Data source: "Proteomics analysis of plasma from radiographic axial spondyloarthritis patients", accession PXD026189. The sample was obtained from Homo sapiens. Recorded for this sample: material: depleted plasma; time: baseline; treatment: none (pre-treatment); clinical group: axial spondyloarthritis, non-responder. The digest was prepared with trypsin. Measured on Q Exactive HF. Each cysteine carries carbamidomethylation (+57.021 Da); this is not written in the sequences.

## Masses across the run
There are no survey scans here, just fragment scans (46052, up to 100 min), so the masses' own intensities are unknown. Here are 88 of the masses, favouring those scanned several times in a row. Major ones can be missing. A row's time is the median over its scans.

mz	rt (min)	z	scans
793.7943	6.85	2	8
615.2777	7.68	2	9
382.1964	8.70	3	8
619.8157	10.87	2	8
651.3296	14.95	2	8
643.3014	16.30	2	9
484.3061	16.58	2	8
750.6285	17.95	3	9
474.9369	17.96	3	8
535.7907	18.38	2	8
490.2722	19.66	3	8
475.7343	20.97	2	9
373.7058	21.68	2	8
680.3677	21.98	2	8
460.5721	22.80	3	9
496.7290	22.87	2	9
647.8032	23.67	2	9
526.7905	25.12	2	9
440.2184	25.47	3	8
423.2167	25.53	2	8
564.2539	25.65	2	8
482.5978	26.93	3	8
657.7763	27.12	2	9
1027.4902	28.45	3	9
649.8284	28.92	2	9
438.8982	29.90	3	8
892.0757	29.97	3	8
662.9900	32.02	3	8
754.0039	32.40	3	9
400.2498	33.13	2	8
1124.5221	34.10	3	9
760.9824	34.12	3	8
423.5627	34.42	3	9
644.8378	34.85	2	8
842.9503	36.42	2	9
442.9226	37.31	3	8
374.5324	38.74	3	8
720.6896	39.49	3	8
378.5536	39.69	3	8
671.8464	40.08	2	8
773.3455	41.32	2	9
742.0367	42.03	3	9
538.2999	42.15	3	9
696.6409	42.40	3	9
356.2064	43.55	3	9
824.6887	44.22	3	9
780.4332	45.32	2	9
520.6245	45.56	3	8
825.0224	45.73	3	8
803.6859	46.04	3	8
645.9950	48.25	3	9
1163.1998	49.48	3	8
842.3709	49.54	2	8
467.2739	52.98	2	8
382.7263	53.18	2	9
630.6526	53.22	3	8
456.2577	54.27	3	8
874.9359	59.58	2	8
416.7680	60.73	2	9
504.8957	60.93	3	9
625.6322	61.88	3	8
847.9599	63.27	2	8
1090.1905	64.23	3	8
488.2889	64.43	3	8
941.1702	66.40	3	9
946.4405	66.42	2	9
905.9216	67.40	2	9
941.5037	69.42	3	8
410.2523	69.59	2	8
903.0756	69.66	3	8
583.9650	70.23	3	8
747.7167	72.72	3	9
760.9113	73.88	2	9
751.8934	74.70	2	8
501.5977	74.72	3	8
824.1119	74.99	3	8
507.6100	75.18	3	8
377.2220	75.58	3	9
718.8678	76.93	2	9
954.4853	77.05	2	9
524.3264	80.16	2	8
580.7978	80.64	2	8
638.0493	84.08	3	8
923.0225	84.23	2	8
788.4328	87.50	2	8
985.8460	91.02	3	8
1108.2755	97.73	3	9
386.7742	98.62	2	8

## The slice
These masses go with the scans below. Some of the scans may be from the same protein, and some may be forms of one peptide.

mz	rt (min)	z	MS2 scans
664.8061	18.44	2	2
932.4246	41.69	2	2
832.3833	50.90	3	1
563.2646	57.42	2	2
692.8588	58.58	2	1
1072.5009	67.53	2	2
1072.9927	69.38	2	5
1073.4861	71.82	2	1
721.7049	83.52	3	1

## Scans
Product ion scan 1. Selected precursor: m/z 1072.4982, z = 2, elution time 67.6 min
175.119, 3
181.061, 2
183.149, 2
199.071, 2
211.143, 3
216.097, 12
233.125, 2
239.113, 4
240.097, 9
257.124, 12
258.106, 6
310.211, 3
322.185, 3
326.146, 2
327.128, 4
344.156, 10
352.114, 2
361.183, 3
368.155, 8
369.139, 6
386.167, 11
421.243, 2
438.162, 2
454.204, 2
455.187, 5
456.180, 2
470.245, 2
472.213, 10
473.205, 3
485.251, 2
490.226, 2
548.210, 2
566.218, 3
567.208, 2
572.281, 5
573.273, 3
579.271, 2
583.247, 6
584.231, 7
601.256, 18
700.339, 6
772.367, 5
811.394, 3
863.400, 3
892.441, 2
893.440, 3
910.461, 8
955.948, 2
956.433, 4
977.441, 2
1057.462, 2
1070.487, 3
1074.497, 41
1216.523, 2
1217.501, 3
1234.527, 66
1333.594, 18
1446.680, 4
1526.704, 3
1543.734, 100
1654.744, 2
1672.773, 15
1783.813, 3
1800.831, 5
Plausible peptides: {"SQQQEPLVCPNYQSYFR": "99%"}
Assigned peaks: [(175.119, "y1"), (183.149, "int. PL-CO"), (199.071, "b2-NH3"), (211.143, "int. PL"), (216.097, "b2"), (240.097, "int. QE-H2O"), (257.124, "int. QQ"), (258.106, "int. QE"), (310.211, "int. PLV"), (322.185, "y2"), (326.146, "b3-H2O"), (327.128, "b3-NH3"), (344.156, "b3"), (368.155, "int. QQE-H2O"), (386.167, "int. QQE"), (454.204, "b4-H2O"), (455.187, "b4-NH3"), (470.245, "int. PLVC"), (472.213, "b4"), (485.251, "y3"), (572.281, "y4"), (583.247, "b5-H2O"), (584.231, "b5-NH3"), (601.256, "b5"), (700.339, "y5"), (772.367, "y12²⁺"), (811.394, "b7"), (863.400, "y6"), (892.441, "b8-H2O"), (893.440, "b8-NH3"), (910.461, "b8"), (955.948, "y15-H2O²⁺"), (956.433, "y15-NH3²⁺"), (977.441, "y7"), (1057.462, "y8-NH3"), (1070.487, "b9"), (1074.497, "y8"), (1216.523, "y9-H2O"), (1217.501, "y9-NH3"), (1234.527, "y9"), (1333.594, "y10"), (1446.680, "y11"), (1526.704, "y12-NH3"), (1543.734, "y12"), (1672.773, "y13"), (1783.813, "y14-NH3"), (1800.831, "y14")]

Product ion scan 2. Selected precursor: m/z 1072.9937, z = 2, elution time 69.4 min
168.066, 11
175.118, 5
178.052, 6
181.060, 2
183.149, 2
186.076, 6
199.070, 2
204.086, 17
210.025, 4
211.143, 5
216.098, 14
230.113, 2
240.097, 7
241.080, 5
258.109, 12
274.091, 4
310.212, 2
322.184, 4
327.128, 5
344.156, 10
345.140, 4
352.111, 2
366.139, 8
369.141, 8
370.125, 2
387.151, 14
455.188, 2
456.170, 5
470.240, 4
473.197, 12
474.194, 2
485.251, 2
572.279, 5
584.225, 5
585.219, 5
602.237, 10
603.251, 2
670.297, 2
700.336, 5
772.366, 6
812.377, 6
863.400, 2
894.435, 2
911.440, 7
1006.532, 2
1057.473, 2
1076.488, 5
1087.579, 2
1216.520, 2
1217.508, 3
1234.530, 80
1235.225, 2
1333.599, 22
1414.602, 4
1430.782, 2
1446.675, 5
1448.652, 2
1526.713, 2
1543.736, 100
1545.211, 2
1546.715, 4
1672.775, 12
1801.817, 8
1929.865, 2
Against scan 1, the neutral mass is about 0.99 Da heavier. Recurring here: that scan's y5, y6, y9, y10, y11, y12, y12²⁺ and y13. Moved by the same mass: scan 1's b4 to 473.197, b5 to 602.237, b7 to 812.377, b8 to 911.440, y14 to 1801.817.
Plausible peptides: {"SQQQ(deam)EPLVCPNYQSYFR": "90%", "SQQ(deam)QEPLVCPNYQSYFR": "5%"}
Assigned peaks (top candidate): [(175.118, "y1"), (183.149, "int. PL-CO"), (199.070, "b2-NH3"), (211.143, "int. PL"), (216.098, "b2"), (230.113, "int. QQ(deam)-CO"), (258.109, "int. QQ(deam)"), (310.212, "int. PLV"), (322.184, "y2"), (327.128, "b3-NH3"), (344.156, "b3"), (369.141, "int. QQ(deam)E-H2O"), (387.151, "int. QQ(deam)E"), (455.188, "b4-H2O"), (456.170, "b4-NH3"), (470.240, "int. PLVC"), (473.197, "b4"), (485.251, "y3"), (572.279, "y4"), (584.225, "b5-H2O"), (585.219, "b5-NH3"), (602.237, "b5"), (700.336, "y5"), (772.366, "y12²⁺"), (812.377, "b7"), (863.400, "y6"), (911.440, "b8"), (1057.473, "y8-NH3"), (1216.520, "y9-H2O"), (1217.508, "y9-NH3"), (1234.530, "y9"), (1333.599, "y10"), (1446.675, "y11"), (1526.713, "y12-NH3"), (1543.736, "y12"), (1672.775, "y13"), (1801.817, "y14"), (1929.865, "y15")]

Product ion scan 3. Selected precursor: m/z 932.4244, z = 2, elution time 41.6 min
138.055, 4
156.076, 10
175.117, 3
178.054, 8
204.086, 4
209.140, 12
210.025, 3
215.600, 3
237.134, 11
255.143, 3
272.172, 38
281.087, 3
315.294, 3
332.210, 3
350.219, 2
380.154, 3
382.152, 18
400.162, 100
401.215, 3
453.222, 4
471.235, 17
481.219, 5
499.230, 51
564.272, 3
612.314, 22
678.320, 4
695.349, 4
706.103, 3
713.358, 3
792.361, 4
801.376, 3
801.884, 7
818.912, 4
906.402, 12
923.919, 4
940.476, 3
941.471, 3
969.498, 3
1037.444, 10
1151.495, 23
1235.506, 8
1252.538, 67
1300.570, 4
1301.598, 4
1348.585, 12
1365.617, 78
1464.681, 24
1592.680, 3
Plausible peptides: {"FDHVITNMNNNYEPR": "99%"}
Source protein: Complement C1q subcomponent subunit B (C1QB, P02746)
Assigned peaks: [(175.117, "y1"), (209.140, "int. HV-CO"), (237.134, "int. HV"), (255.143, "y2-NH3"), (272.172, "y2"), (350.219, "int. HVI"), (382.152, "b3-H2O"), (400.162, "b3"), (401.215, "y3"), (471.235, "a4"), (481.219, "b4-H2O"), (499.230, "b4"), (564.272, "y4"), (612.314, "b5"), (678.320, "y5"), (695.349, "b6-H2O"), (713.358, "b6"), (792.361, "y6"), (801.376, "y13²⁺"), (906.402, "y7"), (923.919, "precursor-NH3²⁺"), (1037.444, "y8"), (1151.495, "y9"), (1235.506, "y10-NH3"), (1252.538, "y10"), (1300.570, "b11"), (1348.585, "y11-NH3"), (1365.617, "y11"), (1464.681, "y12"), (1592.680, "b13")]

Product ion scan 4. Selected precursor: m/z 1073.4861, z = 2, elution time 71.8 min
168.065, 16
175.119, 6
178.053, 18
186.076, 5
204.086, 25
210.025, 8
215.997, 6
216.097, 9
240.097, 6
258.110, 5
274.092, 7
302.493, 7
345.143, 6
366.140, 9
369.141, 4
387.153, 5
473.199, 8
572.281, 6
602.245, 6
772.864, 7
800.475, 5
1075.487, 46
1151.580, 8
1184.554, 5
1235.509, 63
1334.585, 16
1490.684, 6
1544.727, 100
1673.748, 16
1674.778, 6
Compared with scan 2, this peptide measures about 0.98 Da heavier. Shared peaks include scan 2's b2, b4, b5, y1 and y4. Moved by the same mass, divided by the ion's charge: scan 2's b3 to 345.143, y9 to 1235.509, y10 to 1334.585, y12 to 1544.727, y12²⁺ to 772.864.
Plausible peptides: {"SQQ(deam)QEPLVCPNYQ(deam)SYFR": "50%", "SQQ(deam)QEPLVCPN(deam)YQSYFR": "25%", "SQ(deam)QQEPLVCPNYQ(deam)SYFR": "10%"}
Assigned peaks (top candidate): [(175.119, "y1"), (216.097, "b2"), (258.110, "int. QQ(deam)"), (345.143, "b3"), (369.141, "int. Q(deam)QE-H2O"), (387.153, "int. Q(deam)QE"), (473.199, "b4"), (572.281, "y4"), (602.245, "b5"), (772.864, "y12²⁺"), (1075.487, "y8"), (1235.509, "y9"), (1334.585, "y10"), (1544.727, "y12"), (1673.748, "y13")]

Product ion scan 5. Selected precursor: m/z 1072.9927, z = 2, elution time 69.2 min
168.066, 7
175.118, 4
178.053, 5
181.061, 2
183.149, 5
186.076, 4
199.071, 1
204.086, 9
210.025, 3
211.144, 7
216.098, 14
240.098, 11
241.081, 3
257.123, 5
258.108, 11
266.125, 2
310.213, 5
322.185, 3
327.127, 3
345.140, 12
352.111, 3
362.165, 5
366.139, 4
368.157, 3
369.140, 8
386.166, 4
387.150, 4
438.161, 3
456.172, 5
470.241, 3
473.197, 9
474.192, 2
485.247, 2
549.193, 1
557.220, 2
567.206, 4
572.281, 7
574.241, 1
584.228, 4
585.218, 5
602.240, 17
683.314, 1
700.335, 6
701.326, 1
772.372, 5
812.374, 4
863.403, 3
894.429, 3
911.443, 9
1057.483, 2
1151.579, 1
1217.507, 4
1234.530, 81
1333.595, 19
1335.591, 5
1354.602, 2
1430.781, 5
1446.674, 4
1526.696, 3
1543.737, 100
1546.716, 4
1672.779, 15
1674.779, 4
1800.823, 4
The same precursor as scan 2 and at about the same time. A modification may sit on another residue here, which would move the fragments between the two sites. Recurring here: that scan's y5, y6, y9, y10, y11, y12, y12²⁺ and y13.
Plausible peptides: {"SQQ(deam)QEPLVCPNYQSYFR": "95%"}
Assigned peaks: [(175.118, "y1"), (183.149, "int. PL-CO"), (199.071, "b2-NH3"), (211.144, "int. PL"), (216.098, "b2"), (258.108, "int. QQ(deam)"), (310.213, "int. PLV"), (322.185, "y2"), (327.127, "b3-H2O"), (345.140, "b3"), (369.140, "int. Q(deam)QE-H2O"), (386.166, "int. QQ(deam)Q"), (387.150, "int. Q(deam)QE"), (456.172, "b4-NH3"), (470.241, "int. PLVC"), (473.197, "b4"), (485.247, "y3"), (572.281, "y4"), (574.241, "a5"), (584.228, "b5-H2O"), (585.218, "b5-NH3"), (602.240, "b5"), (683.314, "y5-NH3"), (700.335, "y5"), (772.372, "y12²⁺"), (812.374, "b7"), (863.403, "y6"), (894.429, "b8-NH3"), (911.443, "b8"), (1057.483, "y8-NH3"), (1217.507, "y9-NH3"), (1234.530, "y9"), (1333.595, "y10"), (1446.674, "y11"), (1526.696, "y12-NH3"), (1543.737, "y12"), (1672.779, "y13"), (1800.823, "y14")]

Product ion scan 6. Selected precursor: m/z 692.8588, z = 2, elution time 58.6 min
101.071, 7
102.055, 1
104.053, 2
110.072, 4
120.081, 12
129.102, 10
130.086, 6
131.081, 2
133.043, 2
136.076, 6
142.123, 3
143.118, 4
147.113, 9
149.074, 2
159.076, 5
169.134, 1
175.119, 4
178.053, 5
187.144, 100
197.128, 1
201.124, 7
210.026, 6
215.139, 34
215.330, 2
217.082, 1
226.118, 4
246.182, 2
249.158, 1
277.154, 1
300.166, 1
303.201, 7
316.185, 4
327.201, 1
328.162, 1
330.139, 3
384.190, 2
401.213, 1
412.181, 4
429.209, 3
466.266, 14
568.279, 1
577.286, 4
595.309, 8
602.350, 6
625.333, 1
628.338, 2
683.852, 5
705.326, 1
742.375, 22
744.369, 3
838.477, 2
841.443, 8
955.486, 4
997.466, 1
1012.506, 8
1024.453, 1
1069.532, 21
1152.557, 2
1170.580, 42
Plausible peptides: {"TLTGGNVFEYGVK": "99%"}
Source protein: Complement factor H (CFH, P08603)
Assigned peaks: [(102.055, "imm. E"), (120.081, "imm. F"), (129.102, "y1-H2O"), (130.086, "y1-NH3"), (131.081, "int. TG-CO"), (136.076, "imm. Y"), (147.113, "y1"), (159.076, "int. TG"), (187.144, "a2"), (197.128, "b2-H2O"), (215.139, "b2"), (246.182, "y2"), (303.201, "y3"), (316.185, "b3"), (328.162, "int. GGNV"), (330.139, "int. TGGN"), (466.266, "y4"), (595.309, "y5"), (625.333, "b7-H2O"), (683.852, "precursor-H2O²⁺"), (742.375, "y6"), (841.443, "y7"), (955.486, "y8"), (1012.506, "y9"), (1069.532, "y10"), (1152.557, "y11-H2O"), (1170.580, "y11")]

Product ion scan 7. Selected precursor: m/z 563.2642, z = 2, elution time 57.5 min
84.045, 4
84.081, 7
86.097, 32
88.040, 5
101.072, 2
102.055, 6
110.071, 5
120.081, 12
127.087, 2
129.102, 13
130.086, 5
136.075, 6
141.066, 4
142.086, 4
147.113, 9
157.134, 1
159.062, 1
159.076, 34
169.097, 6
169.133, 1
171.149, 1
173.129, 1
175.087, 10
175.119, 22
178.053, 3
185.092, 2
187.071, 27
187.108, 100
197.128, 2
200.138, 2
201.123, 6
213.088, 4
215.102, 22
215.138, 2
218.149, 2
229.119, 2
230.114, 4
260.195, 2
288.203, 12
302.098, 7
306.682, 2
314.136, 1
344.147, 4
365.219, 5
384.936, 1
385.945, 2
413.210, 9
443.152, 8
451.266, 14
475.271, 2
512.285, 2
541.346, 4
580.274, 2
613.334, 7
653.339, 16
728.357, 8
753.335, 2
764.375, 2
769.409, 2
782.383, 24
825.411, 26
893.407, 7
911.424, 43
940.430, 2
Plausible peptides: {"DVEEW(ox)YIR": "90%"}
Assigned peaks: [(84.045, "imm. E-H2O"), (86.097, "imm. L/I"), (88.040, "a1"), (102.055, "imm. E"), (136.075, "imm. Y"), (175.119, "y1"), (187.108, "a2"), (201.123, "int. VE-CO"), (215.102, "b2"), (229.119, "int. VE"), (288.203, "y2"), (344.147, "b3"), (451.266, "y3"), (653.339, "y4"), (764.375, "y5-H2O"), (782.383, "y5"), (893.407, "y6-H2O"), (911.424, "y6")]

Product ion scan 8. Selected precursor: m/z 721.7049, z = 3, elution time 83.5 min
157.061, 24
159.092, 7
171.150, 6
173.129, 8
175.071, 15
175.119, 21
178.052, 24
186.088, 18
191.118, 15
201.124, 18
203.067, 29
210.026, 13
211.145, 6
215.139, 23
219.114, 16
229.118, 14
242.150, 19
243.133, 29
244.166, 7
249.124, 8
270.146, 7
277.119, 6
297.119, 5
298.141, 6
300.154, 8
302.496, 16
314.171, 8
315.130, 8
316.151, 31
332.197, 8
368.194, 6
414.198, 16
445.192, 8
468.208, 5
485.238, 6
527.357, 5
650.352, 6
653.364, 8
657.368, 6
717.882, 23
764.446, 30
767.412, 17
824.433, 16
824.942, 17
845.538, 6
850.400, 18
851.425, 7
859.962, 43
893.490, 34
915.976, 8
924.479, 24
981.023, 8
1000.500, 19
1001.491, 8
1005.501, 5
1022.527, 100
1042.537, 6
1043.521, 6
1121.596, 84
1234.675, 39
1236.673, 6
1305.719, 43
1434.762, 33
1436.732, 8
Plausible peptides: {"SDLEANVEALVEESNFLKR": "99%"}
Assigned peaks: [(175.071, "a2"), (175.119, "y1"), (186.088, "int. AN"), (201.124, "int. DL-CO"), (203.067, "b2"), (215.139, "int. LE-CO"), (229.118, "int. DL"), (243.133, "int. LE"), (297.119, "int. EAN-H2O"), (298.141, "b3-H2O"), (300.154, "int. VEA"), (314.171, "int. LEA"), (315.130, "int. EAN"), (316.151, "b3"), (414.198, "int. EANV"), (445.192, "b4"), (653.364, "y11²⁺"), (717.882, "y12²⁺"), (764.446, "y6"), (767.412, "y13²⁺"), (824.433, "y14²⁺"), (824.942, "y14²⁺ 13C"), (859.962, "y15²⁺"), (893.490, "y7"), (915.976, "y16-NH3²⁺"), (924.479, "y16²⁺"), (981.023, "y17²⁺"), (1005.501, "y8-NH3"), (1022.527, "y8"), (1121.596, "y9"), (1234.675, "y10"), (1305.719, "y11"), (1434.762, "y12")]

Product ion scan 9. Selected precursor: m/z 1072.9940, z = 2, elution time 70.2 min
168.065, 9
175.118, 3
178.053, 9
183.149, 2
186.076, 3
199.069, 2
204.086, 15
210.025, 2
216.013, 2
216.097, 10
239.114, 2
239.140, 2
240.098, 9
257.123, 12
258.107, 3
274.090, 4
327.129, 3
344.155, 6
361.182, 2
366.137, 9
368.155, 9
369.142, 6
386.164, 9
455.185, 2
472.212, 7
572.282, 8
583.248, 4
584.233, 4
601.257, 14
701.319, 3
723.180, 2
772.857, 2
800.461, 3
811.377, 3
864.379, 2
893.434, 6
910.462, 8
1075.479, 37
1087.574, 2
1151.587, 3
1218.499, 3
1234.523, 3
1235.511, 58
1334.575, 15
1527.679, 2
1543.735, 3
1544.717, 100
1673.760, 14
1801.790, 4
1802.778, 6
The same precursor as scan 2. A modification may sit on another residue here, which would move the fragments between the two sites. The peaks in common include that scan's b2, b3, y1, y4 and y14.
Plausible peptides: {"SQQQEPLVCPNYQ(deam)SYFR": "98%"}
Assigned peaks: [(175.118, "y1"), (199.069, "b2-NH3"), (216.097, "b2"), (240.098, "int. QE-H2O"), (257.123, "int. QQ"), (258.107, "int. QE"), (327.129, "b3-NH3"), (344.155, "b3"), (368.155, "int. QQE-H2O"), (386.164, "int. QQE"), (455.185, "b4-NH3"), (472.212, "b4"), (572.282, "y4"), (583.248, "b5-H2O"), (584.233, "b5-NH3"), (601.257, "b5"), (701.319, "y5"), (772.857, "y12²⁺"), (864.379, "y6"), (893.434, "b8-NH3"), (910.462, "b8"), (1075.479, "y8"), (1218.499, "y9-NH3"), (1235.511, "y9"), (1334.575, "y10"), (1527.679, "y12-NH3"), (1544.717, "y12"), (1673.760, "y13"), (1801.790, "y14"), (1802.778, "y14 13C")]

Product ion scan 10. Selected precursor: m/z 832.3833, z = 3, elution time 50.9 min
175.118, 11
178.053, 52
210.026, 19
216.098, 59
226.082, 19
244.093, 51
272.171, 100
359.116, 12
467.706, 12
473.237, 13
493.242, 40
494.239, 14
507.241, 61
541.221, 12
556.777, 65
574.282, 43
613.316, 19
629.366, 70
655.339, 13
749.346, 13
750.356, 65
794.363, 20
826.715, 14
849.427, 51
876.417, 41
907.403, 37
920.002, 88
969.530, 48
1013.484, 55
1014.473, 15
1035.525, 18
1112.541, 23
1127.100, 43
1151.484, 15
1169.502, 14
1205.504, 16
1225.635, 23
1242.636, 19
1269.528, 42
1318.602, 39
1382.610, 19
Plausible peptides: {"DQTIRFDHVITNM(ox)N(deam)NNYEPR via the M+1 peak": "60%", "DQTIRFDHVITN(deam)M(ox)NNNYEPR via the M+1 peak": "25%"}
Source protein: Complement C1q subcomponent subunit B (C1QB, P02746)
Assigned peaks (top candidate): [(175.118, "y1"), (216.098, "a2"), (226.082, "b2-H2O"), (244.093, "b2"), (272.171, "y2"), (507.241, "b8²⁺"), (556.777, "b9²⁺"), (613.316, "b10²⁺"), (655.339, "b11-NH3²⁺"), (876.417, "b7"), (907.403, "y7"), (1013.484, "b8"), (1112.541, "b9"), (1225.635, "b10"), (1269.528, "y10"), (1318.602, "y11-CH4SO"), (1382.610, "y11")]

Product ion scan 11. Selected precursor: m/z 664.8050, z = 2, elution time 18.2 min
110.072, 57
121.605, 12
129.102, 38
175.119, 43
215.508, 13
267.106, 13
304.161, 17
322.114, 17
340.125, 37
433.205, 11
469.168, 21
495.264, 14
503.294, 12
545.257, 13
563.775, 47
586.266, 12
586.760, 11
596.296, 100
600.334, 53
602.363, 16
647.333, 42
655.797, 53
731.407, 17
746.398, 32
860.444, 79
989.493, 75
Plausible peptides: {"SN(deam)HEQ(deam)EVNTLR": "98%"}
Source protein: Keratin, type I cuticular Ha1 (KRT31, Q15323) (or a close relative), a common contaminant
Assigned peaks: [(110.072, "imm. H"), (175.119, "y1"), (322.114, "b3-H2O"), (340.125, "b3"), (469.168, "b4"), (503.294, "y4"), (563.775, "y9²⁺"), (602.363, "y5"), (655.797, "precursor-H2O²⁺"), (731.407, "y6"), (860.444, "y7"), (989.493, "y8")]

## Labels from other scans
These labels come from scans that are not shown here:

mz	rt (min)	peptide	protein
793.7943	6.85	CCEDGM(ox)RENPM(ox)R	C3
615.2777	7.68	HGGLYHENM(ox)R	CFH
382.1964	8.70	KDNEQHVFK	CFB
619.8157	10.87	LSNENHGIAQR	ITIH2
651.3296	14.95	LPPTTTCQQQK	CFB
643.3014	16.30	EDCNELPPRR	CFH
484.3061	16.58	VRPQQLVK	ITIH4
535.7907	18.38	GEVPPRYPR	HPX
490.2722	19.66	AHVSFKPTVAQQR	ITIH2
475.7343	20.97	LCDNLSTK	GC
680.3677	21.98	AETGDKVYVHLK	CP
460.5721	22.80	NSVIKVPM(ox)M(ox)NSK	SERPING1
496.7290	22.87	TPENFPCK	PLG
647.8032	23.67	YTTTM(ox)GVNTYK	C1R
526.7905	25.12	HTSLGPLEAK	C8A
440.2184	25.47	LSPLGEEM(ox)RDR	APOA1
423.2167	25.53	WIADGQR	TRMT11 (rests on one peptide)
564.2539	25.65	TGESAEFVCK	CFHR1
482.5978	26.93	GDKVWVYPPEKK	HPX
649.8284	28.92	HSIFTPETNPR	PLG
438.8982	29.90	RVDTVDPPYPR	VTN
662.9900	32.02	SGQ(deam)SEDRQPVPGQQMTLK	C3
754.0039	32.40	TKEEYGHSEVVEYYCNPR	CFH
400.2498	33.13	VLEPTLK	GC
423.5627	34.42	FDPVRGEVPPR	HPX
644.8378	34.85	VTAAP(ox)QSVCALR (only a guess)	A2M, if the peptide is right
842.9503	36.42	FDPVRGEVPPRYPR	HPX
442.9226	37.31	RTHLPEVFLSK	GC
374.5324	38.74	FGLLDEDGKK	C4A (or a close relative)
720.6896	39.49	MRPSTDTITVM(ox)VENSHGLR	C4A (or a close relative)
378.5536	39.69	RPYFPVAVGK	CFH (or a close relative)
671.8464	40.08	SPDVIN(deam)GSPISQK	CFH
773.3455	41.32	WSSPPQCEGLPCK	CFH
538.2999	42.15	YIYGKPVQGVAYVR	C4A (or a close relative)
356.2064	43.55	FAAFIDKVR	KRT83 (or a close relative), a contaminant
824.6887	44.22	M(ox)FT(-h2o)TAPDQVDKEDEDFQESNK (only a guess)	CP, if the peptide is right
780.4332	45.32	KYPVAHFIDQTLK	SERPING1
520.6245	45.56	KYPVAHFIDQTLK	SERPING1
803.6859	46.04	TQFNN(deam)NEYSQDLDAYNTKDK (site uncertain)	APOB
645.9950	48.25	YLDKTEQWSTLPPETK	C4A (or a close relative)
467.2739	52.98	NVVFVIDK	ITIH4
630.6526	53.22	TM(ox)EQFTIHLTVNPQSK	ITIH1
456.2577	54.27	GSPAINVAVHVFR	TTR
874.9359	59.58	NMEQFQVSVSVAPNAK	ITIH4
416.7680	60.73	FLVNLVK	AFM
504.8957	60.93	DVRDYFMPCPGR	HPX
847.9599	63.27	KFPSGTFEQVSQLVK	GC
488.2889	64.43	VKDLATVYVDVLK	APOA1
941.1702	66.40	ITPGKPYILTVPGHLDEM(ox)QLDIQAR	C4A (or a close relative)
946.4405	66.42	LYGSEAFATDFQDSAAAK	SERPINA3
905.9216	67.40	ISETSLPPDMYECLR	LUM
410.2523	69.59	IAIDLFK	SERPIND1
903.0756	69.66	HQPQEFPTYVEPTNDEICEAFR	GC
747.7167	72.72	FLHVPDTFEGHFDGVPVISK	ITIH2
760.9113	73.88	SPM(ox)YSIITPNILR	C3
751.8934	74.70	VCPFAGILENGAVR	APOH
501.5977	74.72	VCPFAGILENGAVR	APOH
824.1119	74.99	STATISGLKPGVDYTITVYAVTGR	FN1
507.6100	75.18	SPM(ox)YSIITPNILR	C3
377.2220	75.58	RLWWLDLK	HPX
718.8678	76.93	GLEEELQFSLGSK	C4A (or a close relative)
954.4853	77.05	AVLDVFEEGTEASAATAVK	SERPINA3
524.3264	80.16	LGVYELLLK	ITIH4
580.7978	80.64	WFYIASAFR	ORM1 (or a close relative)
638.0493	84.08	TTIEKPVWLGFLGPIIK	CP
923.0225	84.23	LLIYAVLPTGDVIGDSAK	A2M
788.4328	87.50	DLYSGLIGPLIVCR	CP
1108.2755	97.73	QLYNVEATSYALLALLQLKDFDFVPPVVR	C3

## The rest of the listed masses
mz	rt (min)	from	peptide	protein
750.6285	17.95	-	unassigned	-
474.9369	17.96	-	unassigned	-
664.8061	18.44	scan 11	SN(deam)HEQ(deam)EVNTLR	KRT31 (or a close relative), a contaminant
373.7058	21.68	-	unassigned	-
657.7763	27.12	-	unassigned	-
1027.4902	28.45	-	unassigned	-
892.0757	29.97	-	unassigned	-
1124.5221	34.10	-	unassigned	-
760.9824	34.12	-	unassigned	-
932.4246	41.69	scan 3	FDHVITNMNNNYEPR	C1QB
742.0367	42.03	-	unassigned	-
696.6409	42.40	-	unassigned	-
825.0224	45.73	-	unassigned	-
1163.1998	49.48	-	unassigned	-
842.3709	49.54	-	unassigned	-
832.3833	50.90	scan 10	DQTIRFDHVITNM(ox)N(deam)NNYEPR via the M+1 peak (uncertain)	C1QB
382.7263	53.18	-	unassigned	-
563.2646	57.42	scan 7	DVEEW(ox)YIR	-
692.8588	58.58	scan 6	TLTGGNVFEYGVK	CFH
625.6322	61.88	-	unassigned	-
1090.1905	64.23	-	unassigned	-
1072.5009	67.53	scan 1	SQQQEPLVCPNYQSYFR	-
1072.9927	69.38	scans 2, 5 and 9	SQQQEPLVCPNYQ(deam)SYFR	-
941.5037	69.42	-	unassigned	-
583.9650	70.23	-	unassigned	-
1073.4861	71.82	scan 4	SQQ(deam)QEPLVCPNYQ(deam)SYFR (site uncertain)	-
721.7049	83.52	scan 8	SDLEANVEALVEESNFLKR	-
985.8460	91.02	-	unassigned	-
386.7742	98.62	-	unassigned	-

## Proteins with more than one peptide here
- Scans 3 and 10: 2 peptides of Complement C1q subcomponent subunit B (C1QB, P02746). These scans cover residues 137-156 of its 253 residues.